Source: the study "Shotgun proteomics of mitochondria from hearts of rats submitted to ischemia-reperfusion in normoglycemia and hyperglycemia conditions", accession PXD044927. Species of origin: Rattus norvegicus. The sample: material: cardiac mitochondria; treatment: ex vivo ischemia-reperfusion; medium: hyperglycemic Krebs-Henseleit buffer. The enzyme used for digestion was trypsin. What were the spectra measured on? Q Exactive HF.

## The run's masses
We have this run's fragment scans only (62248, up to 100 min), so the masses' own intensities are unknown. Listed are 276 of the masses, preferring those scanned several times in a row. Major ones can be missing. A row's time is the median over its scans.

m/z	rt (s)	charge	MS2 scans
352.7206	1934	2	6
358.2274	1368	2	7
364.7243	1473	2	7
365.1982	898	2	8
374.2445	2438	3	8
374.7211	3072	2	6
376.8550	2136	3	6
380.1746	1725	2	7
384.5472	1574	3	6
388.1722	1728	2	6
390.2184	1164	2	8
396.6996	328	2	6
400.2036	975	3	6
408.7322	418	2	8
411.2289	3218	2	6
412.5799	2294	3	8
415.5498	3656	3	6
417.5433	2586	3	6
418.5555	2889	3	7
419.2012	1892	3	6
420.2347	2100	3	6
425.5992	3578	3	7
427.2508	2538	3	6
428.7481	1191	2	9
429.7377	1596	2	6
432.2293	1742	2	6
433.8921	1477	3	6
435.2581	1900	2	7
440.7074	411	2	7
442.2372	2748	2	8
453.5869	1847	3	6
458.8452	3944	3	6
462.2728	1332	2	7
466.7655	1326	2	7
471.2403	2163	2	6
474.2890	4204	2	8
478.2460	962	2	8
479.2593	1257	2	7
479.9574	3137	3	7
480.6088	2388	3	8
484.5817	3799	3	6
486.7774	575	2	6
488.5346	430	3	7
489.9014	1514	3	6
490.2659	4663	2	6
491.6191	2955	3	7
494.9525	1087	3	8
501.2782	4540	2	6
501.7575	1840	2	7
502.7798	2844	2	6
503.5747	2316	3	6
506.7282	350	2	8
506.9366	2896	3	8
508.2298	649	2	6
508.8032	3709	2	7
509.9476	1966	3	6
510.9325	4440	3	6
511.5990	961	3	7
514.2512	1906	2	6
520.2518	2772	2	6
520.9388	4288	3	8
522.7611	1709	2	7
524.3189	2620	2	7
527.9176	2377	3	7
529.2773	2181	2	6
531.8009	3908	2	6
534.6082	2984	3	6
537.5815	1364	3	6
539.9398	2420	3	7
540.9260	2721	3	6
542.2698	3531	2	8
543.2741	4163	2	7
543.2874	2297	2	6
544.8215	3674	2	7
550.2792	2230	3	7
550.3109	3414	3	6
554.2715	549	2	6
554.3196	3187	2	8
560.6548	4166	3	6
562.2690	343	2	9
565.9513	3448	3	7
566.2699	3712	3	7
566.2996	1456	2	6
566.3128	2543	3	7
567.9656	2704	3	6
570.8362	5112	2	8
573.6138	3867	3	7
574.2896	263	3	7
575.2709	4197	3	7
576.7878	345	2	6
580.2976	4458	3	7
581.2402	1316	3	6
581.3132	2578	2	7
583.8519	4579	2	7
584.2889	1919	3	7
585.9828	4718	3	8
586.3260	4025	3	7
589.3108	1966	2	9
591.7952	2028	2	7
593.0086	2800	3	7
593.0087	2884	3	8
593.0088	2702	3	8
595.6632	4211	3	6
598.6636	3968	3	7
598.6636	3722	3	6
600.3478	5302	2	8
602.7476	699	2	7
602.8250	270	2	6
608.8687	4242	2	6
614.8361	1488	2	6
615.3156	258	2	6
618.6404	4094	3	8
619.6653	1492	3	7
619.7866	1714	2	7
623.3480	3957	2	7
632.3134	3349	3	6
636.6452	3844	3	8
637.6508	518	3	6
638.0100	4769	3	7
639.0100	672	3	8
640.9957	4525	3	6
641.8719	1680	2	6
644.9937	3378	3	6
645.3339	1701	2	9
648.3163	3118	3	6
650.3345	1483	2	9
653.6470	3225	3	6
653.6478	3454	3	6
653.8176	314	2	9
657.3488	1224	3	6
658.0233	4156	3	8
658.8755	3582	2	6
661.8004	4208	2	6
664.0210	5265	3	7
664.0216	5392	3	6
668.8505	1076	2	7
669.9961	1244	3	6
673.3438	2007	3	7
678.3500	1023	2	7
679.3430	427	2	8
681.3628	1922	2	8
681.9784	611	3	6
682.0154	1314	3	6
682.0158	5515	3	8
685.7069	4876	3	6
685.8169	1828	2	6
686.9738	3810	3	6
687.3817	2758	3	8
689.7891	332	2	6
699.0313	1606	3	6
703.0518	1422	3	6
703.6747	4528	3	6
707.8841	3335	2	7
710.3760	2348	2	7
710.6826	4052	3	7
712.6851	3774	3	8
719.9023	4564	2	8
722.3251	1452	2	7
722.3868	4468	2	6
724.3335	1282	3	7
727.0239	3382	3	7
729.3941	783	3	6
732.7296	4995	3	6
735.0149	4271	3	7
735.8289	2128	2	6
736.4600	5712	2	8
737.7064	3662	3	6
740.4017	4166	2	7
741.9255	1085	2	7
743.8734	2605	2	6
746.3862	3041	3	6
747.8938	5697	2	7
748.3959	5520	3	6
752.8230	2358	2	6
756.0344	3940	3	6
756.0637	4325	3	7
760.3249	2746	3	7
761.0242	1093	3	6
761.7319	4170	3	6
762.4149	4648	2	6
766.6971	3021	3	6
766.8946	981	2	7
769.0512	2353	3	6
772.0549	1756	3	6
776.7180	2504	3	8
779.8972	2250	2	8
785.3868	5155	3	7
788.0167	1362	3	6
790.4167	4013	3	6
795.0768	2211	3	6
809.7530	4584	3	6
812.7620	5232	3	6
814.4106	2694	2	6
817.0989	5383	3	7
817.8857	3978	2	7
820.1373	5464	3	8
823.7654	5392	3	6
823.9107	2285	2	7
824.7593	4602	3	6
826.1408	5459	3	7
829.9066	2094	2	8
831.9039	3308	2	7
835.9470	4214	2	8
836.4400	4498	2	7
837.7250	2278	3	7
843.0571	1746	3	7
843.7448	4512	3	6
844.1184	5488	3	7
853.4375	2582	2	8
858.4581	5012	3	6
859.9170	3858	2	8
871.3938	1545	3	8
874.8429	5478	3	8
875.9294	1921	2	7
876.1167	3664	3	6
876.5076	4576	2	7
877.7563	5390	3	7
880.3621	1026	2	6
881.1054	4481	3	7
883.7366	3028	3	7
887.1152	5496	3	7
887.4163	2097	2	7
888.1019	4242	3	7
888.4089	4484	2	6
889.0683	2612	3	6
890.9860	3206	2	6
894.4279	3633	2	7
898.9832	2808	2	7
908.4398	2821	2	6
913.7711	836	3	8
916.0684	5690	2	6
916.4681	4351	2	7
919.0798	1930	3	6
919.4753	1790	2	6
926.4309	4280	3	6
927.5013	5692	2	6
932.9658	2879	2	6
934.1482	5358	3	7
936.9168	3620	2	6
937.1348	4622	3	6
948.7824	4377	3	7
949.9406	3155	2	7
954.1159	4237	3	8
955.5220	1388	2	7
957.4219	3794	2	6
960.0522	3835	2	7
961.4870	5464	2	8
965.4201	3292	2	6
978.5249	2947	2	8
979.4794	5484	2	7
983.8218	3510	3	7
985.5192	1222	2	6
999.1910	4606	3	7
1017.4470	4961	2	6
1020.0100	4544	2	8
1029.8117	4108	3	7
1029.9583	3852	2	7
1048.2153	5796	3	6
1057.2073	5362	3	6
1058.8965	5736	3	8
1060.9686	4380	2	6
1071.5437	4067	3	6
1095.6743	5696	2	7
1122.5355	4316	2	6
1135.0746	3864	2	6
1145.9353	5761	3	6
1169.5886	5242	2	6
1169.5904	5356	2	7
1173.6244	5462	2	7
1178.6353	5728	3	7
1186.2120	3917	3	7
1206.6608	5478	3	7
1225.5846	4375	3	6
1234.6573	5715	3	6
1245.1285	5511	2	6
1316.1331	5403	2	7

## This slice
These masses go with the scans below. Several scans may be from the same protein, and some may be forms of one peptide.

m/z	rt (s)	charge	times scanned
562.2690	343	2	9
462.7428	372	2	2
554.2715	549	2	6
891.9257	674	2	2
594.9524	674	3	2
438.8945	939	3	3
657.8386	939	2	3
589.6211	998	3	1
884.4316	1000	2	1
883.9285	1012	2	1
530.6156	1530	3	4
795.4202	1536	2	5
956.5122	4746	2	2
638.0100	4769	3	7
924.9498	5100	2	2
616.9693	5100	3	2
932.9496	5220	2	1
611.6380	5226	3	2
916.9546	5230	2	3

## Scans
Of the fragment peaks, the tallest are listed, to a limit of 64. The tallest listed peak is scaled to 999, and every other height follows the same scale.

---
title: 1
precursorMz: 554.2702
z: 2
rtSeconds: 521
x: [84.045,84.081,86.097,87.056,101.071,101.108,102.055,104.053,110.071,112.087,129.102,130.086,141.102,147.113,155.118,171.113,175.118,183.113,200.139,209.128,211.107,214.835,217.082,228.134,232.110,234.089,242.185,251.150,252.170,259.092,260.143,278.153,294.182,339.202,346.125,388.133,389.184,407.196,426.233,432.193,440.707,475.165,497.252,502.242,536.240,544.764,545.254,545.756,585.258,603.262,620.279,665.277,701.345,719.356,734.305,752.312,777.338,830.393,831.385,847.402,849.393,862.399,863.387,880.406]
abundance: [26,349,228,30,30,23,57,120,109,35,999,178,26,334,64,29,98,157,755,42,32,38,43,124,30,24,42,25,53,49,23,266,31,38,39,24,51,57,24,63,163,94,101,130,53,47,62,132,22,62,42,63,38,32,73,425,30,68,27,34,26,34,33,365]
Ranked matches:
* NLKSEEEMK (firm)
Interpreted peaks: 84.05: imm. E-H2O; 84.08: imm. K-NH3; 86.10: imm. L/I; 87.06: a(1); 101.11: imm. K; 102.06: imm. E; 104.05: imm. M; 129.10: y(1)-H2O; 130.09: y(1)-NH3; 147.11: y(1); 200.14: a(2); 211.11: b(2)-NH3; 217.08: internal SE; 228.13: b(2); 242.19: internal LK; 259.09: internal EE; 260.14: y(2)-H2O; 278.15: y(2); 339.20: b(3)-NH3; 346.13: internal SEE; 388.13: internal EEE; 389.18: y(3)-H2O; 407.20: y(3); 426.23: b(4)-NH3; 432.19: y(7)-NH3++; 440.71: y(7)++; 475.17: internal SEEE; 497.25: y(8)++; 536.24: y(4); 545.76: precursor-NH3++; 665.28: y(5); 701.35: b(6); 734.31: y(6)-H2O; 752.31: y(6); 830.39: b(7); 862.40: y(7)-H2O; 863.39: y(7)-NH3; 880.41: y(7)

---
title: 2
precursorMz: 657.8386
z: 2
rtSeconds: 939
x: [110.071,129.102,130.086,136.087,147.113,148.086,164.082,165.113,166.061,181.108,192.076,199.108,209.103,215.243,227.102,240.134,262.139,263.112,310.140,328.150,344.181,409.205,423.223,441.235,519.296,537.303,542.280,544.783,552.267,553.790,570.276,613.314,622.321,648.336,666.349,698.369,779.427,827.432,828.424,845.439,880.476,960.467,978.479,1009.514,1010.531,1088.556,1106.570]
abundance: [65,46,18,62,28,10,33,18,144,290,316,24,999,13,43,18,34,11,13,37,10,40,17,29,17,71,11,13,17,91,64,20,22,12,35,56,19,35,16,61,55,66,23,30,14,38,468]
Ranked matches:
* AHPETLEKFDK (firm)
Interpreted peaks: 110.07: imm. H; 129.10: y(1)-H2O; 130.09: y(1)-NH3; 147.11: y(1); 181.11: a(2); 199.11: internal PE-CO; 209.10: b(2); 227.10: internal PE; 262.14: y(2); 310.14: internal PET-H2O; 328.15: internal PET; 344.18: internal ETL; 409.21: y(3); 441.24: internal PETL; 519.30: y(4)-H2O; 537.30: y(4); 544.78: y(9)-H2O++; 553.79: y(9)++; 570.28: internal PETLE; 613.31: y(10)-H2O++; 622.32: y(10)++; 648.34: y(5)-H2O; 666.35: y(5); 698.37: internal PETLEK; 779.43: y(6); 880.48: y(7); 1009.51: y(8); 1088.56: y(9)-H2O; 1106.57: y(9)

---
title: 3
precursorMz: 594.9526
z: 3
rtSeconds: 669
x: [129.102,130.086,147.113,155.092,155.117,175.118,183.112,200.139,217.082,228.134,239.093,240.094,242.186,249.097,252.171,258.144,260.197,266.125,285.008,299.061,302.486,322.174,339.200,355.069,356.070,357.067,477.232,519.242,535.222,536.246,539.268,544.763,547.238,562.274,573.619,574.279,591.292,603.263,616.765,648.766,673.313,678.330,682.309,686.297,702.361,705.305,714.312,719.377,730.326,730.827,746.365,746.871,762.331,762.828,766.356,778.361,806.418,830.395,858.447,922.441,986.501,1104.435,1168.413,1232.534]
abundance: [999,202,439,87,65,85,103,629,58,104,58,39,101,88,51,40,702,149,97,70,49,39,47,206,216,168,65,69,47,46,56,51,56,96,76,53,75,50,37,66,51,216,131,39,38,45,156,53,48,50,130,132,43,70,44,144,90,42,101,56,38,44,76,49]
Compared with scan 1, the neutral mass is about 675.31 Da heavier. Recurring here: that scan's b(2), b(7) and y(1). Moved by the same mass, divided by the ion's charge: that scan's y(7)++ to 778.36 (y(13)++ here).
Ranked matches:
* NLKSEEEM(+15.99)KSSEDLK (firm)
Interpreted peaks: 129.10: y(1)-H2O; 130.09: y(1)-NH3; 147.11: y(1); 200.14: a(2); 217.08: internal SE; 228.13: b(2); 242.19: y(2)-H2O; 260.20: y(2); 339.20: b(3)-NH3; 477.23: y(8)++; 519.24: y(13)+++; 573.62: precursor-CH4SO+++; 574.28: y(5)-NH3; 591.29: y(5); 678.33: y(6); 682.31: y(12)-CH4SO++; 705.31: y(12)-H2O++; 714.31: y(12)++; 746.37: y(13)-CH4SO++; 746.87: y(13)-CH4SO++ isotope; 762.33: b(13)++; 762.83: b(13)++ isotope; 778.36: y(13)++; 806.42: y(7); 830.40: b(7)

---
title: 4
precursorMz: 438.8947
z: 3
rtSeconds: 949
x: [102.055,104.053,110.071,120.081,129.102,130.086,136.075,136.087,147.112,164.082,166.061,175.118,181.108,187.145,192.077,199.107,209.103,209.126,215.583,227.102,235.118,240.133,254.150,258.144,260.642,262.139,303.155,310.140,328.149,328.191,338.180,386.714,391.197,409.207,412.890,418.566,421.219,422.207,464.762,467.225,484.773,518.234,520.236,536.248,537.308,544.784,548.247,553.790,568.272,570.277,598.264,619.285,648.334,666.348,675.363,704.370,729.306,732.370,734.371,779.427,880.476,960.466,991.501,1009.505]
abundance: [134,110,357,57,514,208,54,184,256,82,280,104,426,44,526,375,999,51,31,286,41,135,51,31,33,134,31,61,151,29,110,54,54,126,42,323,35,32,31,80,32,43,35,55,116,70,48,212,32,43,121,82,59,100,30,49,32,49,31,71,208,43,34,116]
Same neutral mass as scan 2, at another charge and at about the same time. Shared peaks include scan 2's y(2), y(3), y(4), y(5), y(6), y(7), y(8) and y(9)++.
Ranked matches:
* AHPETLEKFDK (firm)
Interpreted peaks: 102.06: imm. E; 110.07: imm. H; 120.08: imm. F; 129.10: y(1)-H2O; 130.09: y(1)-NH3; 147.11: y(1); 181.11: a(2); 199.11: internal PE-CO; 209.10: b(2); 227.10: internal PE; 235.12: internal HP; 240.13: internal EK-H2O; 258.14: internal EK; 260.64: y(4)-NH3++; 262.14: y(2); 310.14: internal PET-H2O; 328.15: internal PET; 391.20: y(3)-H2O; 409.21: y(3); 518.23: b(5)-H2O; 520.24: internal EKFD; 536.25: b(5); 537.31: y(4); 544.78: y(9)-H2O++; 553.79: y(9)++; 570.28: internal PETLE; 648.33: y(5)-H2O; 666.35: y(5); 779.43: y(6); 880.48: y(7); 991.50: y(8)-H2O; 1009.51: y(8)

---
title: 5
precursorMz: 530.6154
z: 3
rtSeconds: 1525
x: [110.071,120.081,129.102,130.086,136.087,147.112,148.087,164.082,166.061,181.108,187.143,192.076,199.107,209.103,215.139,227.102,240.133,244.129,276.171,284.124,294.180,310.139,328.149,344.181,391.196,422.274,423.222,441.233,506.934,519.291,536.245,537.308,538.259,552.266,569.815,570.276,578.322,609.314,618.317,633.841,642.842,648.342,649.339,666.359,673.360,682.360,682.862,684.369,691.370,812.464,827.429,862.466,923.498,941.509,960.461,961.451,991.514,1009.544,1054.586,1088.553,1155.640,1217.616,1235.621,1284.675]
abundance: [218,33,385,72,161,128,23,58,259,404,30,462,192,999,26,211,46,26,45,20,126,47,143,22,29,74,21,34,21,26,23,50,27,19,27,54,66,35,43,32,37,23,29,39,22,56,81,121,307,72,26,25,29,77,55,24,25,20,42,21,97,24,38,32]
Compared with scan 2, the neutral mass is about 275.16 Da heavier. The peaks in common include that scan's b(2) and y(1). Shifted by that mass: scan 2's y(3) to 684.37 (y(5) here), y(4) to 812.46 (y(6) here), y(5) to 941.51 (y(7) here), y(6) to 1054.59 (y(8) here), y(7) to 1155.64 (y(9) here).
Ranked matches:
* AHPETLEKFDKFK (firm)
Interpreted peaks: 110.07: imm. H; 120.08: imm. F; 129.10: y(1)-H2O; 130.09: y(1)-NH3; 147.11: y(1); 181.11: a(2); 187.14: internal TL-CO; 199.11: internal PE-CO; 209.10: b(2); 215.14: internal TL; 227.10: internal PE; 244.13: internal DK; 276.17: y(2)-H2O; 294.18: y(2); 310.14: internal PET-H2O; 328.15: internal PET; 344.18: internal ETL; 391.20: internal KFD; 422.27: y(3); 441.23: internal PETL; 506.93: y(12)+++; 519.29: y(4)-H2O; 536.25: b(5); 569.82: y(9)-NH3++; 570.28: internal PETLE; 578.32: y(9)++; 633.84: y(10)-H2O++; 642.84: y(10)++; 666.36: y(5)-H2O; 682.36: y(11)-H2O++; 682.86: y(11)-NH3++; 684.37: y(5); 691.37: y(11)++; 812.46: y(6); 923.50: y(7)-H2O; 941.51: y(7); 1054.59: y(8); 1155.64: y(9); 1284.68: y(10)

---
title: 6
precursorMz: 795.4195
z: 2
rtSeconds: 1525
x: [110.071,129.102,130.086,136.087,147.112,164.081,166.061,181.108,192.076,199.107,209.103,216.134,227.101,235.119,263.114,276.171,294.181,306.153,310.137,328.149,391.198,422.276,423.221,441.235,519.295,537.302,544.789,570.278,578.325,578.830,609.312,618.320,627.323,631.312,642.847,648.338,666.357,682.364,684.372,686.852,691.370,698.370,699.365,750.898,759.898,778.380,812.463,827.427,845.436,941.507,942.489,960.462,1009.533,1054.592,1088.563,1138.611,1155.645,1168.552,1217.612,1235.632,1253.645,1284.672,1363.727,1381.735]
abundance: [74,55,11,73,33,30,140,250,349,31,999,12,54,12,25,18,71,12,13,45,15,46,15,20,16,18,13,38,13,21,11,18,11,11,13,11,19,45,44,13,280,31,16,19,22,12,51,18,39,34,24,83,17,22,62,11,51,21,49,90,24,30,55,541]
Same neutral mass as scan 5, at another charge and at about the same time. Shared peaks include that scan's y(6), y(7), y(8), y(9), y(9)++, y(10), y(10)++ and y(11)++.
Ranked matches:
* AHPETLEKFDKFK (firm)
Interpreted peaks: 110.07: imm. H; 129.10: y(1)-H2O; 130.09: y(1)-NH3; 147.11: y(1); 181.11: a(2); 199.11: internal PE-CO; 209.10: b(2); 227.10: internal PE; 235.12: internal HP; 276.17: y(2)-H2O; 294.18: y(2); 306.15: b(3); 310.14: internal PET-H2O; 328.15: internal PET; 391.20: internal KFD; 422.28: y(3); 441.24: internal PETL; 519.30: y(4)-H2O; 537.30: y(4); 570.28: internal PETLE; 578.33: y(9)++; 631.31: b(6)-H2O; 642.85: y(10)++; 666.36: y(5)-H2O; 682.36: y(11)-H2O++; 684.37: y(5); 691.37: y(11)++; 698.37: internal PETLEK; 750.90: y(12)-H2O++; 759.90: y(12)++; 778.38: b(7); 812.46: y(6); 941.51: y(7); 1054.59: y(8); 1138.61: y(9)-NH3; 1155.65: y(9); 1168.55: b(10); 1284.67: y(10); 1363.73: y(11)-H2O; 1381.74: y(11)

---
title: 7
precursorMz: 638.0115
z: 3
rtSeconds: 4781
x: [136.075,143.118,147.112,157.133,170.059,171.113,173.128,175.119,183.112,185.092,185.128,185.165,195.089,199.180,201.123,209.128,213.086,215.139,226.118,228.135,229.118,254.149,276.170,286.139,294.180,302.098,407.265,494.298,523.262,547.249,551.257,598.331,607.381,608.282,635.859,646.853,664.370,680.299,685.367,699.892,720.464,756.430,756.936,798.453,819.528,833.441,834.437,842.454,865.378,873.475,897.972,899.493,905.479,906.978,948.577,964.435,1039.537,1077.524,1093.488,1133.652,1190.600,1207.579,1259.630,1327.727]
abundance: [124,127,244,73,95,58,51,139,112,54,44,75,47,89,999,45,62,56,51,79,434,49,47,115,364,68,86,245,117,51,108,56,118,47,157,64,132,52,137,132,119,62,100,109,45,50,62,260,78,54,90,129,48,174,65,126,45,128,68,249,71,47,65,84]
Ranked matches:
* VEGDLAGHGQEVLISLFK (firm)
Interpreted peaks: 147.11: y(1); 157.13: internal LA-CO; 185.13: internal LA; 195.09: internal GH; 201.12: a(2); 229.12: b(2); 276.17: y(2)-H2O; 286.14: b(3); 294.18: y(2); 302.10: internal EGD; 407.27: y(3); 494.30: y(4); 547.25: b(11)++; 607.38: y(5); 635.86: y(11)++; 664.37: y(12)++; 699.89: y(13)++; 720.46: y(6); 756.43: y(14)++; 756.94: y(14)++ isotope; 819.53: y(7); 842.45: y(16)++; 897.97: y(17)-H2O++; 906.98: y(17)++; 948.58: y(8); 1093.49: b(11); 1133.65: y(10); 1327.73: y(12)

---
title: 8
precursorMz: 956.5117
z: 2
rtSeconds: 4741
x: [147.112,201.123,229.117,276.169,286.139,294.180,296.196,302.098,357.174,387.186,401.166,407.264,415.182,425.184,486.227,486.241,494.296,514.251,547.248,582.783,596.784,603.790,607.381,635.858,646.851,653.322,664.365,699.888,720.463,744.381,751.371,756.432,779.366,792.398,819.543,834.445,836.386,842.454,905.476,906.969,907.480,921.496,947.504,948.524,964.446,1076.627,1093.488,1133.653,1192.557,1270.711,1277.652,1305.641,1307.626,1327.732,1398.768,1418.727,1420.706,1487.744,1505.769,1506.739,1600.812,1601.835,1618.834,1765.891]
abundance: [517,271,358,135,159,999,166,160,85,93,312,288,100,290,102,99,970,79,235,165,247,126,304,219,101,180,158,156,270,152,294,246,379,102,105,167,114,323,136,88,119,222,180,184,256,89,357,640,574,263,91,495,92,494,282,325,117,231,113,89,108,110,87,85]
The same neutral mass as scan 7, in a different charge state. Recurring here: scan 7's y(10), y(11)++, y(12), y(12)++, y(13)++, y(14)++, y(16)++ and y(17)++.
Ranked matches:
* VEGDLAGHGQEVLISLFK (firm)
Interpreted peaks: 147.11: y(1); 201.12: a(2); 229.12: b(2); 276.17: y(2)-H2O; 286.14: b(3); 294.18: y(2); 302.10: internal EGD; 357.17: internal QEV; 401.17: b(4); 407.26: y(3); 415.18: internal EGDL; 494.30: y(4); 514.25: b(5); 547.25: b(11)++; 596.78: b(12)++; 607.38: y(5); 635.86: y(11)++; 653.32: b(13)++; 664.37: y(12)++; 699.89: y(13)++; 720.46: y(6); 744.38: b(15)-H2O++; 751.37: a(8); 756.43: y(14)++; 779.37: b(8); 836.39: b(9); 842.45: y(16)++; 906.97: y(17)++; 947.50: precursor-H2O++; 964.45: b(10); 1076.63: y(9); 1093.49: b(11); 1133.65: y(10); 1192.56: b(12); 1270.71: y(11); 1277.65: a(13); 1305.64: b(13); 1327.73: y(12); 1398.77: y(13); 1418.73: b(14); 1487.74: b(15)-H2O; 1618.83: b(16)

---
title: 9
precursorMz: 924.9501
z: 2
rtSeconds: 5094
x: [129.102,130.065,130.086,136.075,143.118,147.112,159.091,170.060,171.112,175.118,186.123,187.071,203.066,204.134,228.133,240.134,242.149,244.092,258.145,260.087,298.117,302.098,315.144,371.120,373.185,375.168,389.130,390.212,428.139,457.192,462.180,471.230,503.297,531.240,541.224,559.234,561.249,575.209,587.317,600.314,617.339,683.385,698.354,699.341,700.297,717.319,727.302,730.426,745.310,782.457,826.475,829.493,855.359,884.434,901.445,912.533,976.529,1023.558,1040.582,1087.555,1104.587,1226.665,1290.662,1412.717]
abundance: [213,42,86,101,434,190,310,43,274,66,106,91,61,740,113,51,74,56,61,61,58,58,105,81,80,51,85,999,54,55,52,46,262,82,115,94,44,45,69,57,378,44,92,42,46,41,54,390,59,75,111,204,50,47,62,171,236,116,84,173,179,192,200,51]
Ranked matches:
* GLSDGEWQM(+15.99)VLNIWGK (firm)
Interpreted peaks: 129.10: y(1)-H2O; 130.09: y(1)-NH3; 143.12: a(2); 147.11: y(1); 159.09: imm. W; 171.11: b(2); 186.12: y(2)-H2O; 187.07: internal GE; 203.07: internal SD; 204.13: y(2); 228.13: internal LN; 240.13: b(3)-H2O; 258.15: b(3); 260.09: internal SDG; 302.10: internal DGE; 315.14: internal WQ; 373.19: y(3)-NH3; 375.17: internal QM(+15.99)V; 389.13: internal SDGE; 390.21: y(3); 462.18: internal WQM(+15.99); 471.23: internal NIWG; 503.30: y(4); 531.24: a(6); 541.22: b(6)-H2O; 559.23: b(6); 561.25: internal WQM(+15.99)V; 600.31: y(5)-NH3; 617.34: y(5); 717.32: a(7); 727.30: b(7)-H2O; 730.43: y(6); 745.31: b(7); 829.49: y(7); 855.36: b(8)-H2O; 912.53: y(8)-CH4SO; 976.53: y(8); 1040.58: y(9)-CH4SO; 1087.56: y(9)-NH3; 1104.59: y(9); 1226.67: y(10)-CH4SO; 1290.66: y(10)

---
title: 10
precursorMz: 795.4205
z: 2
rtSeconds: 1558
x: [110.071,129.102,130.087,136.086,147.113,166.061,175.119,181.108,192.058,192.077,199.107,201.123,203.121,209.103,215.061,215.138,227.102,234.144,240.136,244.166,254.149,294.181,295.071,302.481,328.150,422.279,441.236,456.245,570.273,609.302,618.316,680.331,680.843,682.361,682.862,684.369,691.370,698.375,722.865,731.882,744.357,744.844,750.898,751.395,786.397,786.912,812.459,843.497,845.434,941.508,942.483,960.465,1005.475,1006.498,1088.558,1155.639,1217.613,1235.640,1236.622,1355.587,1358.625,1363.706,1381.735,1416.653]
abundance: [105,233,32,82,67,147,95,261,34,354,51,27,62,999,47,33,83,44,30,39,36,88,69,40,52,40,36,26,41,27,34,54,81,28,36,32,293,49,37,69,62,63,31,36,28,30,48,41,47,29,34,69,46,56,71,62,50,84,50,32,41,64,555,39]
Same precursor as scan 6. Shared peaks include scan 6's y(2), y(3), y(5), y(6), y(7), y(9), y(11) and y(11)++.
Ranked matches:
* AHPETLEKFDKFK (firm)
Interpreted peaks: 110.07: imm. H; 129.10: y(1)-H2O; 130.09: y(1)-NH3; 147.11: y(1); 181.11: a(2); 199.11: internal PE-CO; 209.10: b(2); 215.14: internal TL; 227.10: internal PE; 294.18: y(2); 328.15: internal PET; 422.28: y(3); 441.24: internal PETL; 570.27: internal PETLE; 682.36: y(11)-H2O++; 682.86: y(11)-NH3++; 684.37: y(5); 691.37: y(11)++; 698.38: internal PETLEK; 750.90: y(12)-H2O++; 751.40: y(12)-H2O++ isotope; 786.91: precursor-NH3++; 812.46: y(6); 941.51: y(7); 1155.64: y(9); 1381.74: y(11)

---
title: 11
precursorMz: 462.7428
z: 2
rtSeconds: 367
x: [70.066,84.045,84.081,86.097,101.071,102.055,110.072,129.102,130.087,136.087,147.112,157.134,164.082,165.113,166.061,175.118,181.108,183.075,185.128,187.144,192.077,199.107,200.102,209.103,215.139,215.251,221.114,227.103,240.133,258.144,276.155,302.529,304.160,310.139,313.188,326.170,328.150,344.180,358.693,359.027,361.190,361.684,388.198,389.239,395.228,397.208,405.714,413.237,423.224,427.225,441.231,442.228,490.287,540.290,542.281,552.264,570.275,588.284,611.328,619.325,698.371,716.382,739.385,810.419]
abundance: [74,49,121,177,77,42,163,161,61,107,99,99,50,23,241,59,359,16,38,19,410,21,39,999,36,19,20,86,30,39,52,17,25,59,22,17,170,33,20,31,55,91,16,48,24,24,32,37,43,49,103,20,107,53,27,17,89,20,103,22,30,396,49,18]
Compared with scan 4, this peptide measures about 390.19 Da lighter. Shared peaks include that scan's b(2) and y(1). Shifted by that mass, divided by the ion's charge: that scan's y(5) to 276.16 (y(2) here), y(6) to 389.24 (y(3) here), y(7) to 490.29 (y(4) here), y(8) to 619.33 (y(5) here), y(9)++ to 358.69 (y(6)++ here).
Ranked matches:
* AHPETLEK (firm)
Interpreted peaks: 70.07: imm. P; 84.05: imm. E-H2O; 84.08: imm. K-NH3; 86.10: imm. L/I; 102.06: imm. E; 110.07: imm. H; 129.10: y(1)-H2O; 130.09: y(1)-NH3; 147.11: y(1); 181.11: a(2); 187.14: internal TL-CO; 199.11: internal PE-CO; 209.10: b(2); 215.14: internal TL; 227.10: internal PE; 258.14: y(2)-H2O; 276.16: y(2); 310.14: internal PET-H2O; 326.17: internal ETL-H2O; 328.15: internal PET; 344.18: internal ETL; 358.69: y(6)++; 389.24: y(3); 427.23: y(7)++; 441.23: internal PETL; 490.29: y(4); 570.28: internal PETLE; 619.33: y(5); 698.37: y(6)-H2O; 716.38: y(6)
Likely also present: LAQAVHER, charge 2, m/z 462.25; its peaks: 175.12: y(1); 185.13: b(2); 304.16: y(2); 313.19: b(3); 540.29: y(4); 611.33: y(5); 739.39: y(6); 810.42: y(7)

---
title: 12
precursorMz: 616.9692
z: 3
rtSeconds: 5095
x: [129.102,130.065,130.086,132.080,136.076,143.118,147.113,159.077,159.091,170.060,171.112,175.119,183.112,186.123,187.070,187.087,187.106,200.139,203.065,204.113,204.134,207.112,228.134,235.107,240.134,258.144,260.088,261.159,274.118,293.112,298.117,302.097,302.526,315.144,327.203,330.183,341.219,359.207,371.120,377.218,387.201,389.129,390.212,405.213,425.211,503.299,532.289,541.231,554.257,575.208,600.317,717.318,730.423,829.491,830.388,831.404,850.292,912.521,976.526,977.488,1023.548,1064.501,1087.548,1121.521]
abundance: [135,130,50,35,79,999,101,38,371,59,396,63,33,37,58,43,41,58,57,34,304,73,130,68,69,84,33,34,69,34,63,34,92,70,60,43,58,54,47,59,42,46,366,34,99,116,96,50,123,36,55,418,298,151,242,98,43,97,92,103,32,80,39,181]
The same neutral mass as scan 9, in a different charge state and at about the same time. Recurring here: scan 9's b(3), y(1), y(2), y(3), y(4), y(6), y(7) and y(8).
Ranked matches:
* GLSDGEWQM(+15.99)VLNIWGK (firm)
Interpreted peaks: 129.10: y(1)-H2O; 130.09: y(1)-NH3; 143.12: a(2); 147.11: y(1); 159.08: internal GE-CO; 159.09: imm. W; 171.11: b(2); 186.12: y(2)-H2O; 187.07: internal GE; 187.11: y(2)-NH3; 200.14: internal LN-CO; 203.07: internal SD; 204.13: y(2); 228.13: internal LN; 240.13: b(3)-H2O; 258.14: b(3); 260.09: internal SDG; 302.10: internal DGE; 315.14: internal WQ; 327.20: internal VLN; 341.22: internal LNI; 389.13: internal SDGE; 390.21: y(3); 503.30: y(4); 600.32: y(5)-NH3; 730.42: y(6); 829.49: y(7); 976.53: y(8); 1087.55: y(9)-NH3

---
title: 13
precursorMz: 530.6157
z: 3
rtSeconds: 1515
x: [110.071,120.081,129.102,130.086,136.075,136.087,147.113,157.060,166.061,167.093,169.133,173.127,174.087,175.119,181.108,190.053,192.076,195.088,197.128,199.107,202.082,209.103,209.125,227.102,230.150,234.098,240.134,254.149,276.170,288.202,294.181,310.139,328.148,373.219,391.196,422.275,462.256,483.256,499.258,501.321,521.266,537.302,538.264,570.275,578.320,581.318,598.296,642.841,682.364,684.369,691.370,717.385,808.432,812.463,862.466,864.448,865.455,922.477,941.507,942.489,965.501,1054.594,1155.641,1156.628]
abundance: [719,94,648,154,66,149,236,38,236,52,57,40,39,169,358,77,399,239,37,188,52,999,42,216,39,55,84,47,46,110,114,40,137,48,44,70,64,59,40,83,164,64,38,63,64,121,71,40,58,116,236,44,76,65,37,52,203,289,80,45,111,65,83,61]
Same neutral mass as scan 6, in a different charge state and at about the same time. Shared peaks include that scan's y(5), y(6), y(7), y(8), y(9), y(9)++, y(10)++ and y(11)++.
Ranked matches:
* AHPETLEKFDKFK (firm)
Interpreted peaks: 110.07: imm. H; 120.08: imm. F; 129.10: y(1)-H2O; 130.09: y(1)-NH3; 147.11: y(1); 181.11: a(2); 199.11: internal PE-CO; 209.10: b(2); 227.10: internal PE; 276.17: y(2)-H2O; 294.18: y(2); 310.14: internal PET-H2O; 328.15: internal PET; 391.20: internal KFD; 422.28: y(3); 462.26: y(7)-H2O++; 537.30: y(4); 538.26: internal FDKF; 570.28: internal PETLE; 578.32: y(9)++; 642.84: y(10)++; 682.36: y(11)-H2O++; 684.37: y(5); 691.37: y(11)++; 812.46: y(6); 941.51: y(7); 1054.59: y(8); 1155.64: y(9)

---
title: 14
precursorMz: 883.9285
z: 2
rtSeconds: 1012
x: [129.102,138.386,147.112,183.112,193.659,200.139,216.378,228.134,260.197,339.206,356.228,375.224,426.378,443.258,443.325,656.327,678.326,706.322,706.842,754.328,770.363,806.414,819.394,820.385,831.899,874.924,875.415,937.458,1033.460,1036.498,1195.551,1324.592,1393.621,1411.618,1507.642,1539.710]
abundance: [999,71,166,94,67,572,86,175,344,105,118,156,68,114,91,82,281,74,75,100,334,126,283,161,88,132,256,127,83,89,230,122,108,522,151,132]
Compared with scan 3, the neutral mass is about 15.99 Da lighter. Shared peaks include scan 3's b(2), y(1), y(2), y(6) and y(7). Shifted by that mass, divided by the ion's charge: scan 3's b(13)++ to 754.33, y(12)++ to 706.32, y(13)++ to 770.36.
Ranked matches:
* NLKSEEEMKSSEDLK (firm)
Interpreted peaks: 129.10: y(1)-H2O; 147.11: y(1); 200.14: a(2); 228.13: b(2); 260.20: y(2); 339.21: b(3)-NH3; 356.23: b(3); 375.22: y(3); 443.26: b(4); 678.33: y(6); 706.32: y(12)++; 754.33: b(13)++; 770.36: y(13)++; 806.41: y(7); 874.92: precursor-H2O++; 875.42: precursor-NH3++; 937.46: y(8); 1195.55: y(10); 1324.59: y(11); 1393.62: y(12)-H2O; 1411.62: y(12); 1507.64: b(13); 1539.71: y(13)

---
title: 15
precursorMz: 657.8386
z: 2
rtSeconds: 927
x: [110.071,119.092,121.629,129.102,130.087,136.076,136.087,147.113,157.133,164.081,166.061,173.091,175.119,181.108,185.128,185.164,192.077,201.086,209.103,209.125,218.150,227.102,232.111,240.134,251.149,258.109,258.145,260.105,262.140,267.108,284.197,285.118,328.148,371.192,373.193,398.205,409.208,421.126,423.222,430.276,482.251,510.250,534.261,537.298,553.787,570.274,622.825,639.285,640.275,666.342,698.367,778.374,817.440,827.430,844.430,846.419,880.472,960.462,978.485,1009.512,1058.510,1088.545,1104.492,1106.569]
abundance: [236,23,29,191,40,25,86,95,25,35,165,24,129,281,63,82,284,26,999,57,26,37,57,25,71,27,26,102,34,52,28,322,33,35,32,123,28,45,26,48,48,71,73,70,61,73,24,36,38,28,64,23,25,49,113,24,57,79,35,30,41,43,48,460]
Same precursor as scan 2 and at about the same time. Recurring here: scan 2's y(2), y(3), y(4), y(5), y(7), y(8), y(9) and y(9)++.
Ranked matches:
* AHPETLEKFDK (firm)
Interpreted peaks: 110.07: imm. H; 129.10: y(1)-H2O; 130.09: y(1)-NH3; 147.11: y(1); 181.11: a(2); 209.10: b(2); 227.10: internal PE; 240.13: internal EK-H2O; 258.15: internal EK; 262.14: y(2); 328.15: internal PET; 409.21: y(3); 537.30: y(4); 553.79: y(9)++; 570.27: internal PETLE; 666.34: y(5); 698.37: internal PETLEK; 778.37: b(7); 880.47: y(7); 1009.51: y(8); 1088.55: y(9)-H2O; 1106.57: y(9)

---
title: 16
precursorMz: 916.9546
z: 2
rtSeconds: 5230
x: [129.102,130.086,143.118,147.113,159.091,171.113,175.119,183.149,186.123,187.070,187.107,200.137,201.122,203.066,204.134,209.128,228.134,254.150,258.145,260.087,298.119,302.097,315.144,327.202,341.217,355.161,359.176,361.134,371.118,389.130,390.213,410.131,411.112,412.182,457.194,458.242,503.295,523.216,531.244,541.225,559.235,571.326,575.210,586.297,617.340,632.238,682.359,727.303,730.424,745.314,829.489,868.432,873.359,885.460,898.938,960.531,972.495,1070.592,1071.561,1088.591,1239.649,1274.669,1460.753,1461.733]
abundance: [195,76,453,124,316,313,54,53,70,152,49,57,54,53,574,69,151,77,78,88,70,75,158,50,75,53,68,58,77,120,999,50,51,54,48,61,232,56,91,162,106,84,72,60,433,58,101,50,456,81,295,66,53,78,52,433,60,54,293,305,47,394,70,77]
Against scan 9, this peptide measures about 15.99 Da lighter. Recurring here: scan 9's b(7), y(1), y(2), y(3), y(4), y(5), y(6) and y(7). Shifted by that mass: that scan's y(8) to 960.53, y(9) to 1088.59, y(10) to 1274.67.
Ranked matches:
* GLSDGEWQMVLNIWGK (firm)
Interpreted peaks: 129.10: y(1)-H2O; 130.09: y(1)-NH3; 143.12: a(2); 147.11: y(1); 159.09: imm. W; 171.11: b(2); 186.12: y(2)-H2O; 187.07: internal GE; 187.11: y(2)-NH3; 200.14: internal LN-CO; 201.12: internal LS; 203.07: internal SD; 204.13: y(2); 228.13: internal LN; 258.15: b(3); 260.09: internal SDG; 302.10: internal DGE; 315.14: internal WQ; 327.20: internal VLN; 341.22: internal LNI; 355.16: b(4)-H2O; 359.18: internal QMV; 389.13: internal SDGE; 390.21: y(3); 412.18: b(5)-H2O; 458.24: internal MVLN; 503.30: y(4); 541.23: b(6)-H2O; 559.24: b(6); 617.34: y(5); 727.30: b(7)-H2O; 730.42: y(6); 745.31: b(7); 829.49: y(7); 960.53: y(8); 1071.56: y(9)-NH3; 1088.59: y(9); 1274.67: y(10)

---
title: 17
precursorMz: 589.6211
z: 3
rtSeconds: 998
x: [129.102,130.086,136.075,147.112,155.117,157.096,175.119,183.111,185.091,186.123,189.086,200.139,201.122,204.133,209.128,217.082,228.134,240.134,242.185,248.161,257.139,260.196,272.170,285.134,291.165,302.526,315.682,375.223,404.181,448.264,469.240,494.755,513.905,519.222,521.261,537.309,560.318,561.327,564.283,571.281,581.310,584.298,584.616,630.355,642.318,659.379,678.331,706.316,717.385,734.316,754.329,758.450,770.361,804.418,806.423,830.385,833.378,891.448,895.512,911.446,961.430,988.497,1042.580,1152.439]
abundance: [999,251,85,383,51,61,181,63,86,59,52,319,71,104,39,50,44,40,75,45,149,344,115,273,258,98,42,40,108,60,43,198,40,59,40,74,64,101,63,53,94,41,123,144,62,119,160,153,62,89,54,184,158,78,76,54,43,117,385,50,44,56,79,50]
Same neutral mass as scan 14, at another charge and at about the same time. The peaks in common include that scan's b(13)++, y(1), y(2), y(3), y(6), y(7), y(12)++ and y(13)++.
Ranked matches:
* NLKSEEEMKSSEDLK (firm)
Interpreted peaks: 129.10: y(1)-H2O; 130.09: y(1)-NH3; 147.11: y(1); 200.14: a(2); 228.13: b(2); 242.19: y(2)-H2O; 260.20: y(2); 375.22: y(3); 469.24: y(8)++; 678.33: y(6); 706.32: y(12)++; 754.33: b(13)++; 770.36: y(13)++; 806.42: y(7); 830.39: b(7); 961.43: b(8)

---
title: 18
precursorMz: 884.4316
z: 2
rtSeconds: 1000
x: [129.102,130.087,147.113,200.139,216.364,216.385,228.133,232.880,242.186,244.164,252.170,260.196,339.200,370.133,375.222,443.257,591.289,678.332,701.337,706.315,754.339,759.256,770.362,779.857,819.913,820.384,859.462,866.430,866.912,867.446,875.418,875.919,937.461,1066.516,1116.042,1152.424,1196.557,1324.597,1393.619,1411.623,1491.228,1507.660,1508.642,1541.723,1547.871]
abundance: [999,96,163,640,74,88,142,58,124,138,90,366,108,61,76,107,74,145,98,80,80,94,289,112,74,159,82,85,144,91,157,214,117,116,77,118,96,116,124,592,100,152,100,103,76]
Ranked matches:
* NLKSEEEMKSSEDLK via the M+1 peak (firm)
Interpreted peaks: 129.10: y(1)-H2O; 130.09: y(1)-NH3; 147.11: y(1); 200.14: a(2); 228.13: b(2); 242.19: y(2)-H2O; 260.20: y(2); 339.20: b(3)-NH3; 375.22: y(3); 443.26: b(4); 591.29: y(5); 678.33: y(6); 701.34: b(6); 706.32: y(12)++; 754.34: b(13)++; 770.36: y(13)++; 875.42: precursor-NH3++; 875.92: precursor-NH3++ isotope; 937.46: y(8); 1066.52: y(9); 1324.60: y(11); 1393.62: y(12)-H2O; 1411.62: y(12); 1507.66: b(13)

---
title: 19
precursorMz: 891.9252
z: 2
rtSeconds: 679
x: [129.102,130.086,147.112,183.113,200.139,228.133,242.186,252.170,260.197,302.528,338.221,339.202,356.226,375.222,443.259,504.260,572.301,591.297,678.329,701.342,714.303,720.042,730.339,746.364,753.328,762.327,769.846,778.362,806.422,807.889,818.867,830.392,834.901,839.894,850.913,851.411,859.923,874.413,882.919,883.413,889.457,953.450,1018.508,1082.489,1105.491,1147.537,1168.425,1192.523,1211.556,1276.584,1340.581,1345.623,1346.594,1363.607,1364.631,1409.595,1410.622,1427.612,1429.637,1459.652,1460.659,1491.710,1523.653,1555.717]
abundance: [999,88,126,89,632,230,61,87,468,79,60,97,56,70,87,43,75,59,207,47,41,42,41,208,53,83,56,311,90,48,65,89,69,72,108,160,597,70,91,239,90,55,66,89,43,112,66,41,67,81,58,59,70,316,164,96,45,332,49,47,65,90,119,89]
The same neutral mass as scan 3, in a different charge state and at about the same time. Shared peaks include scan 3's b(13)++, y(1), y(2), y(5), y(6), y(7), y(12)++ and y(13)++.
Ranked matches:
* NLKSEEEM(+15.99)KSSEDLK (firm)
Interpreted peaks: 129.10: y(1)-H2O; 130.09: y(1)-NH3; 147.11: y(1); 200.14: a(2); 228.13: b(2); 242.19: y(2)-H2O; 260.20: y(2); 338.22: b(3)-H2O; 339.20: b(3)-NH3; 356.23: b(3); 375.22: y(3); 443.26: b(4); 504.26: y(4); 572.30: b(5); 591.30: y(5); 678.33: y(6); 701.34: b(6); 714.30: y(12)++; 746.36: y(13)-CH4SO++; 753.33: b(13)-H2O++; 762.33: b(13)++; 769.85: y(13)-NH3++; 778.36: y(13)++; 806.42: y(7); 818.87: b(14)++; 830.39: b(7); 834.90: y(14)++; 859.92: precursor-CH4SO++; 882.92: precursor-H2O++; 883.41: precursor-NH3++; 889.46: y(8)-CH4SO; 953.45: y(8); 1082.49: y(9); 1147.54: y(10)-CH4SO; 1211.56: y(10); 1276.58: y(11)-CH4SO; 1340.58: y(11); 1409.60: y(12)-H2O; 1427.61: y(12); 1459.65: b(13)-CH4SO; 1460.66: b(13)-CH4SO isotope; 1491.71: y(13)-CH4SO; 1523.65: b(13); 1555.72: y(13)

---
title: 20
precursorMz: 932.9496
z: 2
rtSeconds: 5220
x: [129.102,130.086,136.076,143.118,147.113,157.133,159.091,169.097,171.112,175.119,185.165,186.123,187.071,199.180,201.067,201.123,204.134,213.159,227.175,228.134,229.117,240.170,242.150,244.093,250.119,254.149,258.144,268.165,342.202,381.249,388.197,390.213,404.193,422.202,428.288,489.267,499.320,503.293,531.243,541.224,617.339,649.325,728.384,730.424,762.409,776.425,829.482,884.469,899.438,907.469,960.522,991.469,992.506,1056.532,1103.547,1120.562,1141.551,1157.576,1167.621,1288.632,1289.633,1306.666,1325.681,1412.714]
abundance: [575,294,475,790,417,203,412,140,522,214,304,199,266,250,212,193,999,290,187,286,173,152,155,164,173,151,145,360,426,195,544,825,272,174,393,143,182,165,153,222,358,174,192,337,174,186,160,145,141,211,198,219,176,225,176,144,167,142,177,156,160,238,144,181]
Relative to scan 16, this peptide measures about 31.99 Da heavier. The peaks in common include scan 16's b(3), y(1), y(2), y(3), y(4), y(5), y(6) and y(7). Shifted by that mass: that scan's y(10) to 1306.67.
Ranked matches:
* GLSDGEWQM(+31.99)VLNIWGK (good)
Interpreted peaks: 129.10: y(1)-H2O; 130.09: y(1)-NH3; 143.12: a(2); 147.11: y(1); 159.09: imm. W; 171.11: b(2); 186.12: y(2)-H2O; 204.13: y(2); 258.14: b(3); 390.21: y(3); 503.29: y(4); 541.22: b(6)-H2O; 617.34: y(5); 730.42: y(6); 829.48: y(7); 1103.55: y(9)-NH3; 1289.63: y(10)-NH3; 1306.67: y(10)

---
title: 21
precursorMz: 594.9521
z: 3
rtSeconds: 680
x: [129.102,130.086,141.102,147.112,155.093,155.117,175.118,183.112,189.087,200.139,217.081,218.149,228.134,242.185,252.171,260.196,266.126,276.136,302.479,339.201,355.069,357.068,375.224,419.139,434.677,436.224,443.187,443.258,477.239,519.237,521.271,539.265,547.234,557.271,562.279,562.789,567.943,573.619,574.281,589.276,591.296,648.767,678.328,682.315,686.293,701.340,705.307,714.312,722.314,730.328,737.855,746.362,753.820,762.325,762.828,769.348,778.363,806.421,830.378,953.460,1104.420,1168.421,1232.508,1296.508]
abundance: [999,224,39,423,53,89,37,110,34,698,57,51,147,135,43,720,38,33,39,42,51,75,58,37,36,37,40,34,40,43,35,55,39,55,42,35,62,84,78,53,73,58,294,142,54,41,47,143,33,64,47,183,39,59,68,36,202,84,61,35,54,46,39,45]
The same neutral mass as scan 19, at another charge and at about the same time. Shared peaks include that scan's y(2), y(3), y(5), y(6), y(7), y(8), y(12)++ and y(13)++.
Ranked matches:
* NLKSEEEM(+15.99)KSSEDLK (firm)
Interpreted peaks: 129.10: y(1)-H2O; 130.09: y(1)-NH3; 147.11: y(1); 189.09: internal SE-CO; 200.14: a(2); 217.08: internal SE; 228.13: b(2); 242.19: y(2)-H2O; 260.20: y(2); 276.14: internal M(+15.99)K; 339.20: b(3)-NH3; 375.22: y(3); 419.14: internal SSED; 443.26: b(4); 477.24: y(8)++; 573.62: precursor-CH4SO+++; 574.28: y(5)-NH3; 589.28: precursor-NH3+++; 591.30: y(5); 678.33: y(6); 682.32: y(12)-CH4SO++; 701.34: b(6); 705.31: y(12)-H2O++; 714.31: y(12)++; 746.36: y(13)-CH4SO++; 753.82: b(13)-NH3++; 762.33: b(13)++; 762.83: b(13)++ isotope; 769.35: y(13)-H2O++; 778.36: y(13)++; 806.42: y(7); 830.38: b(7); 953.46: y(8)

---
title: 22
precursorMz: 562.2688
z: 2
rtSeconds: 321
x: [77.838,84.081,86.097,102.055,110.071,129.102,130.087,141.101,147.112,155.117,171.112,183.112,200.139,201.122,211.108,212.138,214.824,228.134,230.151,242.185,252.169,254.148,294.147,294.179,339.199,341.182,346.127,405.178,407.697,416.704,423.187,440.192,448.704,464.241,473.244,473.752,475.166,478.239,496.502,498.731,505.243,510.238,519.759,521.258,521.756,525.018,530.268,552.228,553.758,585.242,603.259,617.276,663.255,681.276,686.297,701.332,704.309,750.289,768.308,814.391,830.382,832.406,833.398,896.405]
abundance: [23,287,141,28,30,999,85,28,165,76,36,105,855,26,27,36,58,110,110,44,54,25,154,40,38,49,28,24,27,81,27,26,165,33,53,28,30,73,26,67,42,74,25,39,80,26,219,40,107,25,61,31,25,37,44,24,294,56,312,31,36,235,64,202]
Relative to scan 1, the neutral mass is about 16.00 Da heavier. Recurring here: that scan's b(2), b(7) and y(1). Shifted by that mass: that scan's y(2) to 294.15, y(3) to 423.19, y(4) to 552.23, y(5) to 681.28, y(6) to 768.31.
Ranked matches:
* NLKSEEEM(+15.99)K (firm)
Interpreted peaks: 84.08: imm. K-NH3; 86.10: imm. L/I; 102.06: imm. E; 129.10: y(1)-H2O; 130.09: y(1)-NH3; 147.11: y(1); 200.14: a(2); 211.11: b(2)-NH3; 228.13: b(2); 230.15: y(2)-CH4SO; 242.19: internal LK; 294.15: y(2); 339.20: b(3)-NH3; 405.18: y(3)-H2O; 416.70: y(7)-CH4SO++; 423.19: y(3); 440.19: y(7)-NH3++; 448.70: y(7)++; 473.24: y(8)-CH4SO++; 475.17: internal SEEE; 505.24: y(8)++; 530.27: precursor-CH4SO++; 552.23: y(4); 553.76: precursor-NH3++; 617.28: y(5)-CH4SO; 663.26: y(5)-H2O; 681.28: y(5); 704.31: y(6)-CH4SO; 750.29: y(6)-H2O; 768.31: y(6); 830.38: b(7); 832.41: y(7)-CH4SO; 896.41: y(7)

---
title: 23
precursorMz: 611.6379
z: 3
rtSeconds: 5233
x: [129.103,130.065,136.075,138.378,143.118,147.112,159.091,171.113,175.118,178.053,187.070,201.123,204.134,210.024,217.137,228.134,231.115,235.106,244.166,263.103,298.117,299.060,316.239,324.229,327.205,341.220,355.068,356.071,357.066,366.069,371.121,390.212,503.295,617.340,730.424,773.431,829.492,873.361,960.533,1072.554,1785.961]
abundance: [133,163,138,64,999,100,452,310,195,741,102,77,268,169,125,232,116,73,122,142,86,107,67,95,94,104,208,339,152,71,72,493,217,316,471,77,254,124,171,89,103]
The same neutral mass as scan 16, in a different charge state and at about the same time. Recurring here: scan 16's y(1), y(2), y(3), y(4), y(5), y(6), y(7) and y(8).
Ranked matches:
* GLSDGEWQMVLNIWGK (firm)
Interpreted peaks: 129.10: y(1)-H2O; 143.12: a(2); 147.11: y(1); 159.09: imm. W; 171.11: b(2); 187.07: internal GE; 201.12: internal LS; 204.13: y(2); 228.13: internal LN; 231.12: internal MV; 327.21: internal VLN; 341.22: internal LNI; 390.21: y(3); 503.30: y(4); 617.34: y(5); 730.42: y(6); 829.49: y(7); 960.53: y(8)

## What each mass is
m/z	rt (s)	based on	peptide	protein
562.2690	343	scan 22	NLKSEEEM(+15.99)K	Mb
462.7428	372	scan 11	AHPETLEK	Mb
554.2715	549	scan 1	NLKSEEEMK	Mb
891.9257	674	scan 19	NLKSEEEM(+15.99)KSSEDLK	Mb
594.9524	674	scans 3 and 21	NLKSEEEM(+15.99)KSSEDLK	Mb
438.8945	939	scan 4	AHPETLEKFDK	Mb
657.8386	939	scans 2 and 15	AHPETLEKFDK	Mb
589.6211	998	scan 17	NLKSEEEMKSSEDLK	Mb
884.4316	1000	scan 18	NLKSEEEMKSSEDLK via the M+1 peak	Mb
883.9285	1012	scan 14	NLKSEEEMKSSEDLK	Mb
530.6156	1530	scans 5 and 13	AHPETLEKFDKFK	Mb
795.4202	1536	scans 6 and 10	AHPETLEKFDKFK	Mb
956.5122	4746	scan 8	VEGDLAGHGQEVLISLFK	Mb
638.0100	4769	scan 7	VEGDLAGHGQEVLISLFK	Mb
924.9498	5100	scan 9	GLSDGEWQM(+15.99)VLNIWGK	Mb
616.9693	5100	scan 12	GLSDGEWQM(+15.99)VLNIWGK	Mb
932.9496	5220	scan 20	GLSDGEWQM(+31.99)VLNIWGK	Mb
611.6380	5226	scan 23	GLSDGEWQMVLNIWGK	Mb
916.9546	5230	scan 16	GLSDGEWQMVLNIWGK	Mb

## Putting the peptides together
- Scans 1, 2, 3, 4, 5, 6, 7, 8, 9, 10, 11, 12, 13, 14, 15, 16, 17, 18, 19, 20, 21, 22 and 23: 7 peptides of Myoglobin (Mb, Q9QZ76). These scans cover residues 2-63 of its 154 residues.